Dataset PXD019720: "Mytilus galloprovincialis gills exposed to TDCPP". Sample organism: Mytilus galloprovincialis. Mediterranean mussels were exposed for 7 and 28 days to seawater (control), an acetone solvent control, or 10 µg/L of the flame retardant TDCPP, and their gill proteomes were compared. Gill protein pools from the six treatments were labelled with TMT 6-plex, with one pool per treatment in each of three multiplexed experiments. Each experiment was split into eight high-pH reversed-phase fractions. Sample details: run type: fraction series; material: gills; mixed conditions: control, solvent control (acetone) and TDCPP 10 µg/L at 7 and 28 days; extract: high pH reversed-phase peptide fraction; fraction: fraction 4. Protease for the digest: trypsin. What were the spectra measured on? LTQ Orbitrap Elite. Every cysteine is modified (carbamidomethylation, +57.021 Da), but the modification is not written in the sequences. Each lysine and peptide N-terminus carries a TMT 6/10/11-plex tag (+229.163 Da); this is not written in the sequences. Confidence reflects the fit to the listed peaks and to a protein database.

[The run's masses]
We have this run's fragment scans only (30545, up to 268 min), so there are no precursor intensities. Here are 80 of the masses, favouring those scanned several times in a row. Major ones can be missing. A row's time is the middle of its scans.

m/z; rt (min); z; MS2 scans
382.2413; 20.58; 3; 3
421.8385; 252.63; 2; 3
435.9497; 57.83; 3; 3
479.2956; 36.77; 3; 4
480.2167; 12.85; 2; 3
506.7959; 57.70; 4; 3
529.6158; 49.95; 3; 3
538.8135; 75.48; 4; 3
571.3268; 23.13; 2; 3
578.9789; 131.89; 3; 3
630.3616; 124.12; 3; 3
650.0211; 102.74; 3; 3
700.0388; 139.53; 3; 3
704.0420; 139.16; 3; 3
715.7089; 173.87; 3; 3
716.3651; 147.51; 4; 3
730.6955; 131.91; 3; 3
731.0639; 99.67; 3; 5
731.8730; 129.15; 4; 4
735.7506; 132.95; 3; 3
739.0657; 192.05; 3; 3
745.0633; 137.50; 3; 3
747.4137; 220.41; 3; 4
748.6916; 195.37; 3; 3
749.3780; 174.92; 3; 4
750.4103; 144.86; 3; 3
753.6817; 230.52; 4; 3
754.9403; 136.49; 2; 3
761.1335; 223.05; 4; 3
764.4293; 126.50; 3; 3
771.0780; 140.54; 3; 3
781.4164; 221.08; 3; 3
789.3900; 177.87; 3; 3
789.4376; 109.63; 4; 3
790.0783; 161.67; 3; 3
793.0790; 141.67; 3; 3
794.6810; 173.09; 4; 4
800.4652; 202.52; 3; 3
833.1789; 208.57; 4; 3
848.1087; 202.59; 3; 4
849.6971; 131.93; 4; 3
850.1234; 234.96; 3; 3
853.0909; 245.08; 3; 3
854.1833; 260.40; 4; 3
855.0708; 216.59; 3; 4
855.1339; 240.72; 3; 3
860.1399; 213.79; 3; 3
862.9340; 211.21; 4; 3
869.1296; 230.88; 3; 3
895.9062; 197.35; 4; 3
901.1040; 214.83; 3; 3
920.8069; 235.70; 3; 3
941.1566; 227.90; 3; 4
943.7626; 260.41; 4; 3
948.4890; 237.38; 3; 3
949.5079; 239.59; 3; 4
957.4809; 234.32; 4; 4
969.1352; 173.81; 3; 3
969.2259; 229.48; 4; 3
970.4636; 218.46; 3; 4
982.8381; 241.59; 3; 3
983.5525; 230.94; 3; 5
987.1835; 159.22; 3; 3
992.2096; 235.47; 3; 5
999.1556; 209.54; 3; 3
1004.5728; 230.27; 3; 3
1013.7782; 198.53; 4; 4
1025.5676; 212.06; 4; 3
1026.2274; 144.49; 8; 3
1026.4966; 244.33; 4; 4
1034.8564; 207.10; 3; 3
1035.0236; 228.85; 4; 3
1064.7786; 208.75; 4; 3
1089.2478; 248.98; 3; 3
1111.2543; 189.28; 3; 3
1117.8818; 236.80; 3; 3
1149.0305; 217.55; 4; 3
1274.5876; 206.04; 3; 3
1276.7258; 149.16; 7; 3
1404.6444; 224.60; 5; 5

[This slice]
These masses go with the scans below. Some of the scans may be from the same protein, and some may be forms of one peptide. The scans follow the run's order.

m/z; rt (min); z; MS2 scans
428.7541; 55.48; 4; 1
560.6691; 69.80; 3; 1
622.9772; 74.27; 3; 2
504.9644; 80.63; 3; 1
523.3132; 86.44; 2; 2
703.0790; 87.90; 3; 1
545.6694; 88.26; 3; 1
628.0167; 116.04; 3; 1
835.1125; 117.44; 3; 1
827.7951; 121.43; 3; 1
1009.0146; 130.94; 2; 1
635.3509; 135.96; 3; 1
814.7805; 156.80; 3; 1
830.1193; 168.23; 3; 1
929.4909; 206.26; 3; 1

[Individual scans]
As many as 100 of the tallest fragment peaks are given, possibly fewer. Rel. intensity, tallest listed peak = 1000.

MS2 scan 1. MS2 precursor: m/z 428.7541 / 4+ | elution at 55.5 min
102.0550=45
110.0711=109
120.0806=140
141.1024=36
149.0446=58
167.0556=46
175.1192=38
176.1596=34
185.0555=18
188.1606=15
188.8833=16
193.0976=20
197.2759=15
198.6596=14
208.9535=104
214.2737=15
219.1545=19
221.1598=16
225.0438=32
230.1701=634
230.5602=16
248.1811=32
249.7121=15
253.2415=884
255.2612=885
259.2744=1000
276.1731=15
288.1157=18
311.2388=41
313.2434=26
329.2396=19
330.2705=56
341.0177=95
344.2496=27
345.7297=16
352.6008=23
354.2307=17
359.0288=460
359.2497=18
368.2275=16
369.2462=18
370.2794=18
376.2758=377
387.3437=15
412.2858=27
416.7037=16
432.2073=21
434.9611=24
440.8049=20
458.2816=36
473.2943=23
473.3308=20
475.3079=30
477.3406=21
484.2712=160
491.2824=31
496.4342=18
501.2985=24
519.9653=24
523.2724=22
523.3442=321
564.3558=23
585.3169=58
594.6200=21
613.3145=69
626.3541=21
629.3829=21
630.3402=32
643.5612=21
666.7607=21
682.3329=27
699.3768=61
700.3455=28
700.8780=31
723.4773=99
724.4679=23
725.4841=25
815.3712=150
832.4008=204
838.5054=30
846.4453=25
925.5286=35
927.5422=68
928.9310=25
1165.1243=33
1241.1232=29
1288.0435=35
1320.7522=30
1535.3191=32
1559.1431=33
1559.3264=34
Call: RDESDKFK
Probability correct: 90%
Annotated peaks:
| m/z | ion |
|---|---|
| 376.2758 | y(1) +K |
| 523.3442 | y(2) +F |
| 440.8049 | y(3)^2+ +K |
| 501.2985 | b(2) +RD |
| 630.3402 | b(3) +E |
| 832.4008 | b(5) +SD |
| 416.7037 | b(5)^2+ |
| 359.2497 | y(1)-NH3 |
| 484.2712 | b(2)-NH3 |
| 613.3145 | b(3)-NH3 |
| 700.3455 | b(4)-NH3 |
| 815.3712 | b(5)-NH3 |
| 102.0550 | imm. E |
| 120.0806 | imm. F |
| 230.1701 | whole tag |

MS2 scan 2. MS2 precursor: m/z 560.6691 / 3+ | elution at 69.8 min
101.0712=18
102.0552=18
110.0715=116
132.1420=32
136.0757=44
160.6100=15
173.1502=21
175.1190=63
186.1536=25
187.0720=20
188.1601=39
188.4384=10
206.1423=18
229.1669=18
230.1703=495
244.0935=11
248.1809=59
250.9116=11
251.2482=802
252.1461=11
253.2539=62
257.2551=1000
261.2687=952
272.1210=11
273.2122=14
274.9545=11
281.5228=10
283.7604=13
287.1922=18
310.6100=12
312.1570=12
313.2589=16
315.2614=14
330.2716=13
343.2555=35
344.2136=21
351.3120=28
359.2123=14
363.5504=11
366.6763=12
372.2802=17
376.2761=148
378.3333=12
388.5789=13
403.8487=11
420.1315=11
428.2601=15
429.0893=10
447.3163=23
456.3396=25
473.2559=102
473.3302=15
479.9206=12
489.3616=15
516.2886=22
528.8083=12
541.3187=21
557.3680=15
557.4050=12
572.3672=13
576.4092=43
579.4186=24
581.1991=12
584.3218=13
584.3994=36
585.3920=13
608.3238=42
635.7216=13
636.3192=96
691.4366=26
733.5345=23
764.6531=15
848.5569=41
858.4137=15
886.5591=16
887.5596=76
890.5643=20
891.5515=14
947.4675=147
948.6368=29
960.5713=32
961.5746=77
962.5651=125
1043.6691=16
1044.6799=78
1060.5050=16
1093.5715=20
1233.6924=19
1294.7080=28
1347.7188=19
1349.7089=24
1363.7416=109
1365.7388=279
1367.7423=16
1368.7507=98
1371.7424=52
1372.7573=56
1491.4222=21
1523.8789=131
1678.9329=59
Call: GGEYPVDKK
Probability correct: 90%
Annotated peaks:
| m/z | ion |
|---|---|
| 376.2761 | y(1) +K |
| 733.5345 | y(2) +K |
| 848.5569 | y(3) +D |
| 1044.6799 | y(5) +PV |
| 287.1922 | b(1) +G |
| 344.2136 | b(2) +G |
| 473.2559 | b(3) +E |
| 636.3192 | b(4) +Y |
| 947.4675 | b(7) +PVD |
| 608.3238 | a(4) |
| 102.0552 | imm. E |
| 136.0757 | imm. Y |
| 230.1703 | whole tag |

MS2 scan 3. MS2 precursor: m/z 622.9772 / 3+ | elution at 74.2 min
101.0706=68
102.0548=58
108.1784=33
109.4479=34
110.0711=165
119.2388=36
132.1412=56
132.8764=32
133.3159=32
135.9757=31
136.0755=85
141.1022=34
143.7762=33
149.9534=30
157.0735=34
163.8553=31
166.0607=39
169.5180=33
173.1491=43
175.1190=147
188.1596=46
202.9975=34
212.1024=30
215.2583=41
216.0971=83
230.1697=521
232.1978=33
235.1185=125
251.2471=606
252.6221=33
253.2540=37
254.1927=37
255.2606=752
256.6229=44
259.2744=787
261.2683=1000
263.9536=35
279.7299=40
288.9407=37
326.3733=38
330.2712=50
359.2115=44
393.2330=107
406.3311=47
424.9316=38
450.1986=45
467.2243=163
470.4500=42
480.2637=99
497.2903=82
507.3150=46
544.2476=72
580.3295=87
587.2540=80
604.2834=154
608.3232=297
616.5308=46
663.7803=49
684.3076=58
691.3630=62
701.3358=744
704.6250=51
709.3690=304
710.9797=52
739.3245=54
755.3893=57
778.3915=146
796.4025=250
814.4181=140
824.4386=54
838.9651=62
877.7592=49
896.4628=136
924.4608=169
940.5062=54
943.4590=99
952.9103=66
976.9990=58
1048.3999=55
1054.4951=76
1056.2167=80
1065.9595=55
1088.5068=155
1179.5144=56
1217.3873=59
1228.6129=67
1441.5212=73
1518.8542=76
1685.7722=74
Call: YSQTSQEIPHYER
Probability correct: 99%
Annotated peaks:
| m/z | ion |
|---|---|
| 175.1190 | y(1) +R |
| 467.2243 | y(3) +YE |
| 604.2834 | y(4) +H |
| 701.3358 | y(5) +P |
| 814.4181 | y(6) +I |
| 943.4590 | y(7) +E |
| 393.2330 | b(1) +Y |
| 480.2637 | b(2) +S |
| 608.3232 | b(3) +Q |
| 709.3690 | b(4) +T |
| 796.4025 | b(5) +S |
| 924.4608 | b(6) +Q |
| 450.1986 | y(3)-NH3 |
| 587.2540 | y(4)-NH3 |
| 684.3076 | y(5)-NH3 |
| 1054.4951 | y(8)-NH3 |
| 691.3630 | b(4)-H2O |
| 778.3915 | b(5)-H2O |
| 580.3295 | a(3) |
| 896.4628 | a(6) |
| 101.0706 | imm. Q |
| 102.0548 | imm. E |
| 110.0711 | imm. H |
| 136.0755 | imm. Y |
| 230.1697 | whole tag |

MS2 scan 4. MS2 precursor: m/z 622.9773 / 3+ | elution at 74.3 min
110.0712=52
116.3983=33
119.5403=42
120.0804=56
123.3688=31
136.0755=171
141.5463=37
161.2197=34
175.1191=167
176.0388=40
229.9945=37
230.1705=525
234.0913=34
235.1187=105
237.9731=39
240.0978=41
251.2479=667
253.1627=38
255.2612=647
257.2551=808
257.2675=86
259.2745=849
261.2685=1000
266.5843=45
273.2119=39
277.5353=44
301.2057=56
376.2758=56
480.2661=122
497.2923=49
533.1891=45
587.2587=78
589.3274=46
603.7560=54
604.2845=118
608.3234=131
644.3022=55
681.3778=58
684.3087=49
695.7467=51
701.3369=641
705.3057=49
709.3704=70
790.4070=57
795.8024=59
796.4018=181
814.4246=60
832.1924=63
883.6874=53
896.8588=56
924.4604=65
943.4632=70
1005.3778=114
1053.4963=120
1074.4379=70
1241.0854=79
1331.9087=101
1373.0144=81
Same precursor as scan 3 and at about the same time. The peaks in common include that scan's b(4), b(5), b(6), y(1), y(4), y(5), y(6) and y(7).
Call: YSQTSQEIPHYER
Probability correct: 99%
Annotated peaks:
| m/z | ion |
|---|---|
| 175.1191 | y(1) +R |
| 604.2845 | y(4) +HYE |
| 701.3369 | y(5) +P |
| 814.4246 | y(6) +I |
| 943.4632 | y(7) +E |
| 480.2661 | b(2) +YS |
| 608.3234 | b(3) +Q |
| 709.3704 | b(4) +T |
| 796.4018 | b(5) +S |
| 924.4604 | b(6) +Q |
| 1053.4963 | b(7) +E |
| 587.2587 | y(4)-NH3 |
| 684.3087 | y(5)-NH3 |
| 681.3778 | a(4) |
| 110.0712 | imm. H |
| 136.0755 | imm. Y |
| 230.1705 | whole tag |

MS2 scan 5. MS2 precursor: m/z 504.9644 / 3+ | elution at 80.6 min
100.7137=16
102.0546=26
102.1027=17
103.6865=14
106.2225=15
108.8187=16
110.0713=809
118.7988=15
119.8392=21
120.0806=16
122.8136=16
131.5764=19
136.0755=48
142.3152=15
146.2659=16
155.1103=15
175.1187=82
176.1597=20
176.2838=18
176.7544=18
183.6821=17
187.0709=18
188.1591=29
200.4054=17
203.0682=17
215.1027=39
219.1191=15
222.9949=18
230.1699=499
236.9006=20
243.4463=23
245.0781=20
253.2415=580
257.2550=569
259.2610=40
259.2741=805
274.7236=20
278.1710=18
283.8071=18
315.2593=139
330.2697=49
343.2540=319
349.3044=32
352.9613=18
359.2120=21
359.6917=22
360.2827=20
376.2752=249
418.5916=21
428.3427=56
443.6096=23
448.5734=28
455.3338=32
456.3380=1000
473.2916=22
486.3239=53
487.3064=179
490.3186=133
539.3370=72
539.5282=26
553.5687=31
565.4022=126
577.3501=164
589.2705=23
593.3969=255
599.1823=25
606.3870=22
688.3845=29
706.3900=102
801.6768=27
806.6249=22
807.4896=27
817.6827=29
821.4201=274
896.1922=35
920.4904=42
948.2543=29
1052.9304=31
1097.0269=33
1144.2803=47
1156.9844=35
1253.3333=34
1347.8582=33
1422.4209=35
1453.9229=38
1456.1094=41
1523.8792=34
Call: ILHVDESNK
Probability correct: 99%
Annotated peaks:
| m/z | ion |
|---|---|
| 376.2752 | y(1) +K |
| 490.3186 | y(2) +N |
| 577.3501 | y(3) +S |
| 706.3900 | y(4) +E |
| 821.4201 | y(5) +D |
| 920.4904 | y(6) +V |
| 343.2540 | b(1) +I |
| 456.3380 | b(2) +L |
| 593.3969 | b(3) +H |
| 807.4896 | b(5) +VD |
| 473.2916 | y(2)-NH3 |
| 688.3845 | y(4)-H2O |
| 315.2593 | a(1) |
| 428.3427 | a(2) |
| 565.4022 | a(3) |
| 215.1027 | int. VD |
| 245.0781 | int. DE |
| 102.0546 | imm. E |
| 110.0713 | imm. H |
| 230.1699 | whole tag |

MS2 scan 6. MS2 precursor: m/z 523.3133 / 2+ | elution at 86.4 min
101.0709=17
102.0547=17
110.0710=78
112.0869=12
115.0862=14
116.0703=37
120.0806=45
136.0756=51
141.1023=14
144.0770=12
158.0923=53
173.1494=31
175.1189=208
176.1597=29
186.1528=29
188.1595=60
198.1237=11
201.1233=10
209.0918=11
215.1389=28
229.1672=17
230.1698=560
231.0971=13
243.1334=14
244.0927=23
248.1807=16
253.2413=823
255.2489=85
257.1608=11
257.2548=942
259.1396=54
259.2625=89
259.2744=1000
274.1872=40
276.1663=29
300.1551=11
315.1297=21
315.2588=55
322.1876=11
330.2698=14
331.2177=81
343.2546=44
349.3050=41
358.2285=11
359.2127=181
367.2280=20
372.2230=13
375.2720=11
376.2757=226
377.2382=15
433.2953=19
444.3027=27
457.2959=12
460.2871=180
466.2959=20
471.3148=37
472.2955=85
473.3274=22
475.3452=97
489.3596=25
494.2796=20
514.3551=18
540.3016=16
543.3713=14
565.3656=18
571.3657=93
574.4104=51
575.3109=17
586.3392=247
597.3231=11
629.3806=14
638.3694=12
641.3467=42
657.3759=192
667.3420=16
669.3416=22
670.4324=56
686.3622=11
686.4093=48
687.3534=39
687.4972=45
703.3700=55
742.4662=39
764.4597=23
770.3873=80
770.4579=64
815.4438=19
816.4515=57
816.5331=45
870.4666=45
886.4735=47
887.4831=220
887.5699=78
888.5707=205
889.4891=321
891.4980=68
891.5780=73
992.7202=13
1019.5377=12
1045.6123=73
Call: LQDALTR
Probability correct: 95%
Annotated peaks:
| m/z | ion |
|---|---|
| 175.1189 | y(1) +R |
| 276.1663 | y(2) +T |
| 460.2871 | y(4) +AL |
| 575.3109 | y(5) +D |
| 703.3700 | y(6) +Q |
| 343.2546 | b(1) +L |
| 471.3148 | b(2) +Q |
| 586.3392 | b(3) +D |
| 657.3759 | b(4) +A |
| 770.4579 | b(5) +L |
| 158.0923 | y(1)-NH3 |
| 259.1396 | y(2)-NH3 |
| 372.2230 | y(3)-NH3 |
| 315.2588 | a(1) |
| 629.3806 | a(4) |
| 742.4662 | a(5) |
| 1045.6123 | p |
| 101.0709 | imm. Q |
| 112.0869 | imm. R-NH3 |
| 230.1698 | whole tag |

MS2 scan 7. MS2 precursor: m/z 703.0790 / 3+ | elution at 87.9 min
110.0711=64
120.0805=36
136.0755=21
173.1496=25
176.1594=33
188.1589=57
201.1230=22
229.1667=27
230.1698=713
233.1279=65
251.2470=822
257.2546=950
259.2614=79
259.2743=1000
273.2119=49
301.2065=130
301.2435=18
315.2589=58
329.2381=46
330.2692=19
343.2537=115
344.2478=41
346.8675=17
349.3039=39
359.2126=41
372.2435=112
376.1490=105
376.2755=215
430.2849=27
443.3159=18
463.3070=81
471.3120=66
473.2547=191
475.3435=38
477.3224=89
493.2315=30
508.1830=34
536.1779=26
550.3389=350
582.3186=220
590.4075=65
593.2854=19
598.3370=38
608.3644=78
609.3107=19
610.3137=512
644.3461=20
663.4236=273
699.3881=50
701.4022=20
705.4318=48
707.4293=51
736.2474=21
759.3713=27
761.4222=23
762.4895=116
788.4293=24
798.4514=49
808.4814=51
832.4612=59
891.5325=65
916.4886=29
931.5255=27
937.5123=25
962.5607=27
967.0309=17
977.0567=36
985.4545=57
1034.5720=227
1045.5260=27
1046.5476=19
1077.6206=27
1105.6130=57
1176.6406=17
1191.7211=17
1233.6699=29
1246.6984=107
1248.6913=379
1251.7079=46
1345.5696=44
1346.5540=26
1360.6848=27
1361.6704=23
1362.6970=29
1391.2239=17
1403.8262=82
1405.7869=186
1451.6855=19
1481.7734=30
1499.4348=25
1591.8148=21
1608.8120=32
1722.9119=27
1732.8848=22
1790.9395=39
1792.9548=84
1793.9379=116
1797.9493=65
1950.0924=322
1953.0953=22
Call: LQTESQEKDLTK
Probability correct: 90%
Annotated peaks:
| m/z | ion |
|---|---|
| 376.2755 | y(1) +K |
| 477.3224 | y(2) +T |
| 590.4075 | y(3) +L |
| 705.4318 | y(4) +D |
| 1191.7211 | y(6) +EK |
| 343.2537 | b(1) +L |
| 471.3120 | b(2) +Q |
| 701.4022 | b(4) +TE |
| 788.4293 | b(5) +S |
| 916.4886 | b(6) +Q |
| 1045.5260 | b(7) +E |
| 315.2589 | a(1) |
| 443.3159 | a(2) |
| 230.1698 | whole tag |

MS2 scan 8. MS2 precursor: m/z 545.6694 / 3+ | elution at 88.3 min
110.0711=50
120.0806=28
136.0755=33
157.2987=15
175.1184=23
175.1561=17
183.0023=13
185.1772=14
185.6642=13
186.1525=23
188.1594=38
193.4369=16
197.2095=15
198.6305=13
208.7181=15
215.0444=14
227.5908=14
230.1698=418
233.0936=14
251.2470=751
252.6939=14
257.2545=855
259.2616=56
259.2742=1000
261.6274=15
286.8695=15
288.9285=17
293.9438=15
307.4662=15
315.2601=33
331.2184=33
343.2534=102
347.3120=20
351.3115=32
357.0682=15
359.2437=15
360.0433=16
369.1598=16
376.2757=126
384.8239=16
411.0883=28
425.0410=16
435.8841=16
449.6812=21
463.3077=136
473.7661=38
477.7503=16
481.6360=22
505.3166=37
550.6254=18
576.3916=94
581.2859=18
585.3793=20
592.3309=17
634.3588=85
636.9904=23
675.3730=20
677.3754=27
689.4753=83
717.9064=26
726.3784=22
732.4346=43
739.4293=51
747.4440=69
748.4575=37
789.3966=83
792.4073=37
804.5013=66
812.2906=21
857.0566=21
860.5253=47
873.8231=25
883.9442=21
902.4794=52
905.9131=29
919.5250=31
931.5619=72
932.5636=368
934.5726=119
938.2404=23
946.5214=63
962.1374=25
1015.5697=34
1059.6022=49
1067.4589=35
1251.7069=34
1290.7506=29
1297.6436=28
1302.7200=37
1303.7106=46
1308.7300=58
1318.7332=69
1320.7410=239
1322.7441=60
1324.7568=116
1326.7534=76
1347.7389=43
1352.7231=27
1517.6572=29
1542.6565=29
Call: EKDDLISK
Probability correct: 90%
Annotated peaks:
| m/z | ion |
|---|---|
| 376.2757 | y(1) +K |
| 463.3077 | y(2) +S |
| 576.3916 | y(3) +I |
| 689.4753 | y(4) +L |
| 804.5013 | y(5) +D |
| 919.5250 | y(6) +D |
| 946.5214 | b(4) |
| 473.7661 | b(4)^2+ |
| 1059.6022 | b(5) +L |
| 331.2184 | a(1) |
| 230.1698 | whole tag |

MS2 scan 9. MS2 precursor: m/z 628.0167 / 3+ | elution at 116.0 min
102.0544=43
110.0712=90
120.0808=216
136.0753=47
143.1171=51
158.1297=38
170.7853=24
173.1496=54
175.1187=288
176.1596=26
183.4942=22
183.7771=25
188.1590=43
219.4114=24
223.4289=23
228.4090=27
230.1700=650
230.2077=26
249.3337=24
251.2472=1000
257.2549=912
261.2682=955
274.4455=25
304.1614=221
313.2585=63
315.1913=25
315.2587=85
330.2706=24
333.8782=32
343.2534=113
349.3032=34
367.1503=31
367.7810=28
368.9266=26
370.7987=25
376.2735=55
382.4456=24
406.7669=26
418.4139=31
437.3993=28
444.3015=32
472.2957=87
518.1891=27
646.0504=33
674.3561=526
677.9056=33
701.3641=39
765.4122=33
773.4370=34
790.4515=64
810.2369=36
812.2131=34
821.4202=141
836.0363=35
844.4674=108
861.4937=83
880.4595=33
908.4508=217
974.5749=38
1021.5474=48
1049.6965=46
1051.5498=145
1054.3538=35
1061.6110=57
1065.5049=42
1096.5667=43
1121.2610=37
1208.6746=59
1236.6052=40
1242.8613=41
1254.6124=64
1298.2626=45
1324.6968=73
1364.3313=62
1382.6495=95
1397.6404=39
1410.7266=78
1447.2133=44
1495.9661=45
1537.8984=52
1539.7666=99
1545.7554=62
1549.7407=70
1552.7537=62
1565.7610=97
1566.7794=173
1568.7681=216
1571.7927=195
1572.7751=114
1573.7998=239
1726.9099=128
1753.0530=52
Call: LESDFSIAKEER
Probability correct: 99%
Annotated peaks:
| m/z | ion |
|---|---|
| 175.1187 | y(1) +R |
| 304.1614 | y(2) +E |
| 790.4515 | y(4) +KE |
| 861.4937 | y(5) +A |
| 974.5749 | y(6) +I |
| 1061.6110 | y(7) +S |
| 1208.6746 | y(8) +F |
| 1410.7266 | y(10) +SD |
| 1539.7666 | y(11) +E |
| 343.2534 | b(1) +L |
| 472.2957 | b(2) +E |
| 674.3561 | b(4) +SD |
| 821.4202 | b(5) +F |
| 908.4508 | b(6) +S |
| 1021.5474 | b(7) +I |
| 773.4370 | y(4)-NH3 |
| 844.4674 | y(5)-NH3 |
| 315.2587 | a(1) |
| 444.3015 | a(2) |
| 880.4595 | a(6) |
| 102.0544 | imm. E |
| 120.0808 | imm. F |
| 230.1700 | whole tag |

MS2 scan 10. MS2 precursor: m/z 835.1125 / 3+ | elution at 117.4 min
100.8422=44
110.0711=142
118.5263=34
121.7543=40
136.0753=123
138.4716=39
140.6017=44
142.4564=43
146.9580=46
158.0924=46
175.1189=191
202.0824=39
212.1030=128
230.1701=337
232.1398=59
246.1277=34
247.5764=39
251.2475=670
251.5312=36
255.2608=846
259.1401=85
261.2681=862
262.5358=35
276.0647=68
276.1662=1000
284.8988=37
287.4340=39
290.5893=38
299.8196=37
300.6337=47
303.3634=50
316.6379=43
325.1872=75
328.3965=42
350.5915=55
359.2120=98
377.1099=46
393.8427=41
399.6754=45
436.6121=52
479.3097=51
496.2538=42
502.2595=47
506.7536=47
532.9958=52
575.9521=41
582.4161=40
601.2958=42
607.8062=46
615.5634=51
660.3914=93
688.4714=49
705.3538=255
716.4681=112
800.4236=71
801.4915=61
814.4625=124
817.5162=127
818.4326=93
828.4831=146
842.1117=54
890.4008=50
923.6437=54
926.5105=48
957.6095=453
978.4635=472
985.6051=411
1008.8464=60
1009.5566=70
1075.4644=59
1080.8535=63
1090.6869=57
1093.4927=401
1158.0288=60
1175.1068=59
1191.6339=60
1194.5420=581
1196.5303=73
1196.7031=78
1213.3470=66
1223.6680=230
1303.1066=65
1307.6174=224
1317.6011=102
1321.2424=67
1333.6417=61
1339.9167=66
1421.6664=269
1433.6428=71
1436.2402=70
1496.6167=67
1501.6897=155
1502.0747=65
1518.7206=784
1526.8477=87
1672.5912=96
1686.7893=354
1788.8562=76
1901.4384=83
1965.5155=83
Call: EKTPAPNLTDCISNIDTR
Probability correct: 99%
Annotated peaks:
| m/z | ion |
|---|---|
| 175.1189 | y(1) +R |
| 276.1662 | y(2) +T |
| 705.3538 | y(6) |
| 818.4326 | y(7) +I |
| 978.4635 | y(8) +C |
| 1093.4927 | y(9) +D |
| 1194.5420 | y(10) +T |
| 1307.6174 | y(11) +L |
| 1421.6664 | y(12) +N |
| 1518.7206 | y(13) +P |
| 359.2120 | b(1) +E |
| 716.4681 | b(2) +K |
| 817.5162 | b(3) +T |
| 985.6051 | b(5) +PA |
| 1196.7031 | b(7) +PN |
| 158.0924 | y(1)-NH3 |
| 259.1401 | y(2)-NH3 |
| 601.2958 | y(5)-NH3 |
| 800.4236 | y(7)-H2O |
| 1501.6897 | y(13)-NH3 |
| 688.4714 | a(2) |
| 957.6095 | a(5) |
| 202.0824 | int. SN |
| 212.1030 | int. PN |
| 276.0647 | int. DC |
| 325.1872 | int. PNL |
| 377.1099 | int. TDC |
| 230.1701 | whole tag |

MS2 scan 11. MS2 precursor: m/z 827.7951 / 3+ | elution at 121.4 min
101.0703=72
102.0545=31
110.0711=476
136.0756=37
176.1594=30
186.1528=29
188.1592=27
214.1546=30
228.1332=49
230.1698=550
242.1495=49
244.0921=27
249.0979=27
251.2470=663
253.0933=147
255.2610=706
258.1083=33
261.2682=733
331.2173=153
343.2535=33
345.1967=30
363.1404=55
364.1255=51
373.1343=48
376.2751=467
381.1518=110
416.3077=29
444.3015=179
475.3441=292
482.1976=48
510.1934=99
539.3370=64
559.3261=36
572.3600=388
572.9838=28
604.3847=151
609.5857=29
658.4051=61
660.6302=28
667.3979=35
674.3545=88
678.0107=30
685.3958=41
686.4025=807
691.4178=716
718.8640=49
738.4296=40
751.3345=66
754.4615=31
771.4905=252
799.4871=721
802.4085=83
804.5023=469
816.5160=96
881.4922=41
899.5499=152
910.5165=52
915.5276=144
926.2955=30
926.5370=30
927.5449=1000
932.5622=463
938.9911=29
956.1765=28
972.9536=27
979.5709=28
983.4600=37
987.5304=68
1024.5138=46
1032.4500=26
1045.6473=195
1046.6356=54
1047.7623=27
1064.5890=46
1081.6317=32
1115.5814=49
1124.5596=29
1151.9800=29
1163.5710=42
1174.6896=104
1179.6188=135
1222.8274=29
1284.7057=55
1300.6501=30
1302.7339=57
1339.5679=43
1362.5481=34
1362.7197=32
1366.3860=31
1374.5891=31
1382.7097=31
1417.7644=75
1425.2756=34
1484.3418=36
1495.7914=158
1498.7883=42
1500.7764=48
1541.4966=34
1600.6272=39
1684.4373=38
Call: TIQNLQHDQEIQLSEVK
Probability correct: 99%
Annotated peaks:
| m/z | ion |
|---|---|
| 376.2751 | y(1) +K |
| 475.3441 | y(2) +V |
| 604.3847 | y(3) +E |
| 691.4178 | y(4) +S |
| 804.5023 | y(5) +L |
| 932.5622 | y(6) +Q |
| 1045.6473 | y(7) +I |
| 1174.6896 | y(8) +E |
| 1302.7339 | y(9) +Q |
| 1417.7644 | y(10) +D |
| 331.2173 | b(1) +T |
| 444.3015 | b(2) +I |
| 572.3600 | b(3) +Q |
| 686.4025 | b(4) +N |
| 799.4871 | b(5) +L |
| 927.5449 | b(6) +Q |
| 718.8640 | b(10)^2+ |
| 915.5276 | y(6)-NH3 |
| 910.5165 | b(6)-NH3 |
| 416.3077 | a(2) |
| 658.4051 | a(4) |
| 771.4905 | a(5) |
| 899.5499 | a(6) |
| 214.1546 | int. IQ-CO |
| 228.1332 | int. NL |
| 242.1495 | int. IQ |
| 244.0921 | int. DQ |
| 253.0933 | int. HD |
| 258.1083 | int. QE |
| 373.1343 | int. DQE |
| 381.1518 | int. QHD |
| 510.1934 | int. HDQE |
| 101.0703 | imm. Q |
| 102.0545 | imm. E |
| 110.0711 | imm. H |
| 230.1698 | whole tag |

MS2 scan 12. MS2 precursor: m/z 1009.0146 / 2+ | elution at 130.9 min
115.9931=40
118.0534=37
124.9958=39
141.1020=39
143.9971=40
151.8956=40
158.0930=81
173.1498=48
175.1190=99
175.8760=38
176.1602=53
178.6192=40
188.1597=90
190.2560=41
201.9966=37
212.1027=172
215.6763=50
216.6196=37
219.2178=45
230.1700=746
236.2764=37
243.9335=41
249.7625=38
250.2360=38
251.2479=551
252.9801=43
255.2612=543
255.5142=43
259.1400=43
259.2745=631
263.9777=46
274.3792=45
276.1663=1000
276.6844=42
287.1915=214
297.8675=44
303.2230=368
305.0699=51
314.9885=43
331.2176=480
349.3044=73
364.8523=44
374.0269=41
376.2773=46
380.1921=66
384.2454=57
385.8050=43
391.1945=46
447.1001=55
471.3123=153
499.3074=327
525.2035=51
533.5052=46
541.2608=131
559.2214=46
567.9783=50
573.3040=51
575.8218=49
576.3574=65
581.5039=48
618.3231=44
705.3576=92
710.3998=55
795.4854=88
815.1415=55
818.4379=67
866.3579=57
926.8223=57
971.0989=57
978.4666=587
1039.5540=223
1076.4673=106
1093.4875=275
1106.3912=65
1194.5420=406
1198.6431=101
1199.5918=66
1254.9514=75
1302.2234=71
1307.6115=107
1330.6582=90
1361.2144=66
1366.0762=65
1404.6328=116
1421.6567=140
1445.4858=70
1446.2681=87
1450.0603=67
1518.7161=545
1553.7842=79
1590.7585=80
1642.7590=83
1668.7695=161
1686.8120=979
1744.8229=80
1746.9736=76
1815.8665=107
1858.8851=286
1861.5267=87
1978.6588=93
Relative to scan 10, this peptide measures about 486.30 Da lighter. The peaks in common include that scan's y(6), y(7), y(8), y(9), y(10), y(11), y(12) and y(13). Moved by the same mass: scan 10's b(3) to 331.2176 (b(1) here), b(5) to 499.3074 (b(3) here), b(7) to 710.3998 (b(5) here).
Call: TPAPNLTDCISNIDTR
Probability correct: 99%
Annotated peaks:
| m/z | ion |
|---|---|
| 175.1190 | y(1) +R |
| 276.1663 | y(2) +T |
| 391.1945 | y(3) +D |
| 618.3231 | y(5) +NI |
| 705.3576 | y(6) +S |
| 818.4379 | y(7) +I |
| 978.4666 | y(8) +C |
| 1093.4875 | y(9) +D |
| 1194.5420 | y(10) +T |
| 1307.6115 | y(11) +L |
| 1421.6567 | y(12) +N |
| 1518.7161 | y(13) +P |
| 1686.8120 | y(15) +PA |
| 331.2176 | b(1) +T |
| 499.3074 | b(3) +PA |
| 710.3998 | b(5) +PN |
| 1039.5540 | b(8) +LTD |
| 1199.5918 | b(9) +C |
| 158.0930 | y(1)-NH3 |
| 259.1400 | y(2)-NH3 |
| 1076.4673 | y(9)-NH3 |
| 1404.6328 | y(12)-NH3 |
| 303.2230 | a(1) |
| 471.3123 | a(3) |
| 212.1027 | int. PN |
| 380.1921 | int. PAPN |
| 541.2608 | int. PNLTD |
| 230.1700 | whole tag |

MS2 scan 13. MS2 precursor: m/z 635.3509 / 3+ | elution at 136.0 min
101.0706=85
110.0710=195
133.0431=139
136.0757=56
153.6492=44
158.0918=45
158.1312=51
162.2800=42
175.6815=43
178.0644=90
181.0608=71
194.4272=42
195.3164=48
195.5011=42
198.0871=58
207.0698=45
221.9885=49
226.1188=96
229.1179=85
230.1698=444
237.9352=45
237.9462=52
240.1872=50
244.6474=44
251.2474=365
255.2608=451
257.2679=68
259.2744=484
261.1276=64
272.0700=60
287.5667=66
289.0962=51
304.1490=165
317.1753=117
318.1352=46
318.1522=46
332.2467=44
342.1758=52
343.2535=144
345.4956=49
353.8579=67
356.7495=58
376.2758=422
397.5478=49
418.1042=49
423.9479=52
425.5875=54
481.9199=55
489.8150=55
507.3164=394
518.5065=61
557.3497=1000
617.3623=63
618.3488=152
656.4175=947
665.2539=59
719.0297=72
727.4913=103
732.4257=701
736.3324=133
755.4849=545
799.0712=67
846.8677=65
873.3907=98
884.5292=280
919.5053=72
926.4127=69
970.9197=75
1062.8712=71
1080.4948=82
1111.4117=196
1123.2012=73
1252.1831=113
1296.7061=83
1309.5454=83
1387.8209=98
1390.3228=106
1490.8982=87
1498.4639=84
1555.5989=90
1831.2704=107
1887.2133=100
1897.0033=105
Call: IVDVVECQPQMK
Probability correct: 99%
Annotated peaks:
| m/z | ion |
|---|---|
| 376.2758 | y(1) +K |
| 507.3164 | y(2) +M |
| 732.4257 | y(4) +PQ |
| 343.2535 | b(1) +I |
| 557.3497 | b(3) +VD |
| 656.4175 | b(4) +V |
| 755.4849 | b(5) +V |
| 884.5292 | b(6) +E |
| 617.3623 | y(3)-H2O |
| 618.3488 | y(3)-NH3 |
| 727.4913 | a(5) |
| 101.0706 | imm. Q |
| 133.0431 | imm. C(cam) |
| 230.1698 | whole tag |

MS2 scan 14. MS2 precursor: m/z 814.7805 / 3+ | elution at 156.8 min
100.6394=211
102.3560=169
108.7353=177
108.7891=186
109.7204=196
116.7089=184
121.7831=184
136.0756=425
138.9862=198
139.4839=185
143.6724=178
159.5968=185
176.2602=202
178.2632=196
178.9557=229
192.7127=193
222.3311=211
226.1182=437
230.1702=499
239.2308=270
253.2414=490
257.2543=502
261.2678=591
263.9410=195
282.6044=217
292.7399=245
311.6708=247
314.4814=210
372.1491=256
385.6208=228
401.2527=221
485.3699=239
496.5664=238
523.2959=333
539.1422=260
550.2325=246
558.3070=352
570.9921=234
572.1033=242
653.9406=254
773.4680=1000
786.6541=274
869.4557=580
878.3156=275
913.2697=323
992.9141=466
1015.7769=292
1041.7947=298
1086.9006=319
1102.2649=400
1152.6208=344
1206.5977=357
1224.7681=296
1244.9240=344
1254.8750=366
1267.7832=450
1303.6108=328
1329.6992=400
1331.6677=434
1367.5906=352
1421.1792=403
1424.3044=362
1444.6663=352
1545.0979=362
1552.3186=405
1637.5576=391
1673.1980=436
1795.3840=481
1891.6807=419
Call: DNVPVDEYGLPQIPQTAK
Probability correct: 90%
Annotated peaks:
| m/z | ion |
|---|---|
| 773.4680 | y(5) |
| 558.3070 | b(3) +DNV |
| 869.4557 | b(6) +PVD |
| 1331.6677 | b(10) |
| 136.0756 | imm. Y |
| 230.1702 | whole tag |

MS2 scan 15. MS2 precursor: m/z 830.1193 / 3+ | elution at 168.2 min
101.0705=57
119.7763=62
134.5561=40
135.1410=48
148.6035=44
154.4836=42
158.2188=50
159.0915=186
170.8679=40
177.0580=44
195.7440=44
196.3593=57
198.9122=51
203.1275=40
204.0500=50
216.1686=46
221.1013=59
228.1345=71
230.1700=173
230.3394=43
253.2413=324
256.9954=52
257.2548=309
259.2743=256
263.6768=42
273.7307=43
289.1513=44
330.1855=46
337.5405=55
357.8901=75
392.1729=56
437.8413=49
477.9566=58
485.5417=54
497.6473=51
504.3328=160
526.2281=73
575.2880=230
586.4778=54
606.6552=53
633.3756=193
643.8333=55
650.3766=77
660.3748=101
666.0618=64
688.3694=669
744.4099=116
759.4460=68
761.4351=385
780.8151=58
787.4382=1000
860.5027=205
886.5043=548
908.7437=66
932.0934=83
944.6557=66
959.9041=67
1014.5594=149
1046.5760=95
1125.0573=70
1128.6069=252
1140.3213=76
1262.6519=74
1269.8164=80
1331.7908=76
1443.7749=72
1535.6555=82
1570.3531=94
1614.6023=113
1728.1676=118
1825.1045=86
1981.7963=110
Call: ESELVVQNVNTWVQEQK
Probability correct: 99%
Annotated peaks:
| m/z | ion |
|---|---|
| 504.3328 | y(2) +QK |
| 633.3756 | y(3) +E |
| 761.4351 | y(4) +Q |
| 860.5027 | y(5) +V |
| 1046.5760 | y(6) +W |
| 575.2880 | b(3) +ESE |
| 688.3694 | b(4) +L |
| 787.4382 | b(5) +V |
| 886.5043 | b(6) +V |
| 1014.5594 | b(7) +Q |
| 1128.6069 | b(8) +N |
| 744.4099 | y(4)-NH3 |
| 660.3748 | a(4) |
| 759.4460 | a(5) |
| 228.1345 | int. VQ |
| 101.0705 | imm. Q |
| 159.0915 | imm. W |
| 230.1700 | whole tag |

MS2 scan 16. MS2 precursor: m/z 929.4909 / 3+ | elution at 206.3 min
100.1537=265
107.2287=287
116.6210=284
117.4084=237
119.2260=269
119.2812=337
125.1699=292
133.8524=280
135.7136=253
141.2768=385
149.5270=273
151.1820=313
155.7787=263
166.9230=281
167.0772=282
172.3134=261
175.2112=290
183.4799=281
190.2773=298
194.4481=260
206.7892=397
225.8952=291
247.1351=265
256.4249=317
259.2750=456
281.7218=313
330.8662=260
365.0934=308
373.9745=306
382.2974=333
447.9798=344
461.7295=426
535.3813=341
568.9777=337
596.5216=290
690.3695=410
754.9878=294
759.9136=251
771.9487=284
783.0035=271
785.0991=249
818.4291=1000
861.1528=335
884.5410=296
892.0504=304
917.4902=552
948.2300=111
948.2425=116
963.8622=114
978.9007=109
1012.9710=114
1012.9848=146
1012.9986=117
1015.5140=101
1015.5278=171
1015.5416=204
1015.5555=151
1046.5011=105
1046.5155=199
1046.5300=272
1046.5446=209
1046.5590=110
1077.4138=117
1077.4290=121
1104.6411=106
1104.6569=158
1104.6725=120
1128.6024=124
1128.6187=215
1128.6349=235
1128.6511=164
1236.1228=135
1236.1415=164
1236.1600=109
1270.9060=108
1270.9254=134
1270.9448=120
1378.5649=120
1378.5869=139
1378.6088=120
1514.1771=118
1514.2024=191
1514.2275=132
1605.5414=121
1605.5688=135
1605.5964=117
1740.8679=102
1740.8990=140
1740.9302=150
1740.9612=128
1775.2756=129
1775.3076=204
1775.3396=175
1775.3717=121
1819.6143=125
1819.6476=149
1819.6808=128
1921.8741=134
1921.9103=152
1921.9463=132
Call: MLSEQVEQQDQILTQLQQELR
Probability correct: 65%
Annotated peaks:
| m/z | ion |
|---|---|
| 1015.5555 | y(8) |
| 1128.6349 | y(9) +L |
| 1740.9302 | y(14) |
| 690.3695 | b(4) |
| 818.4291 | b(5) +Q |
| 917.4902 | b(6) +V |
| 1046.5446 | b(7) +E |

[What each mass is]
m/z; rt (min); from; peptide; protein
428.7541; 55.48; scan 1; RDESDKFK; Golgin subfamily B member 1 (A0A8B6HSS0)
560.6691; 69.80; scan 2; GGEYPVDKK; Ig-like domain-containing protein (A0A8B6GLX4)
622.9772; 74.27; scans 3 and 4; YSQTSQEIPHYER; Golgin subfamily B member 1 (A0A8B6HSS0)
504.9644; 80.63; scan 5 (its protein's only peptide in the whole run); ILHVDESNK; Oxysterol-binding protein 1 (A0A8B6HD93) (rests on one peptide)
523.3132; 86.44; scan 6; LQDALTR; Golgin subfamily B member 1 (A0A8B6HSS0)
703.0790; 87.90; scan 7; LQTESQEKDLTK; Golgin subfamily B member 1 (A0A8B6HSS0)
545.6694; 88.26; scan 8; EKDDLISK; Golgin subfamily B member 1 (A0A8B6HSS0)
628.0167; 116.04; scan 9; LESDFSIAKEER; Golgin subfamily B member 1 (A0A8B6HSS0)
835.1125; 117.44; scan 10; EKTPAPNLTDCISNIDTR; Charged multivesicular body protein 5 (A0A8B6D9F4)
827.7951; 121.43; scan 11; TIQNLQHDQEIQLSEVK; Golgin subfamily B member 1 (A0A8B6HSS0)
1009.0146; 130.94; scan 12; TPAPNLTDCISNIDTR; Charged multivesicular body protein 5 (A0A8B6D9F4)
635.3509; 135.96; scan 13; IVDVVECQPQMK; Glycine--tRNA ligase (A0A8B6D126)
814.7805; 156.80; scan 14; DNVPVDEYGLPQIPQTAK; Charged multivesicular body protein 5 (A0A8B6D9F4)
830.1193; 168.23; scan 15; ESELVVQNVNTWVQEQK; Golgin subfamily B member 1 (A0A8B6HSS0)
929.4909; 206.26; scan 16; MLSEQVEQQDQILTQLQQELR (uncertain); Golgin subfamily B member 1 (A0A8B6HSS0), if the peptide is right

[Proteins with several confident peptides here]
- Scans 1, 3, 4, 6, 7, 8, 9, 11 and 15: 8 peptides of Golgin subfamily B member 1 (MGAL_10B045670, A0A8B6HSS0). These scans cover residues 344-356, 621-632, 702-713, 944-950, 1119-1135, 1760-1767, 2023-2039 and 2088-2095 of its 2281 residues. Scan 16 may belong here too.
- Scans 10, 12 and 14: 3 peptides of Charged multivesicular body protein 5 (MGAL_10B038051, A0A8B6D9F4). These scans cover residues 10-27 and 203-220 of its 220 residues.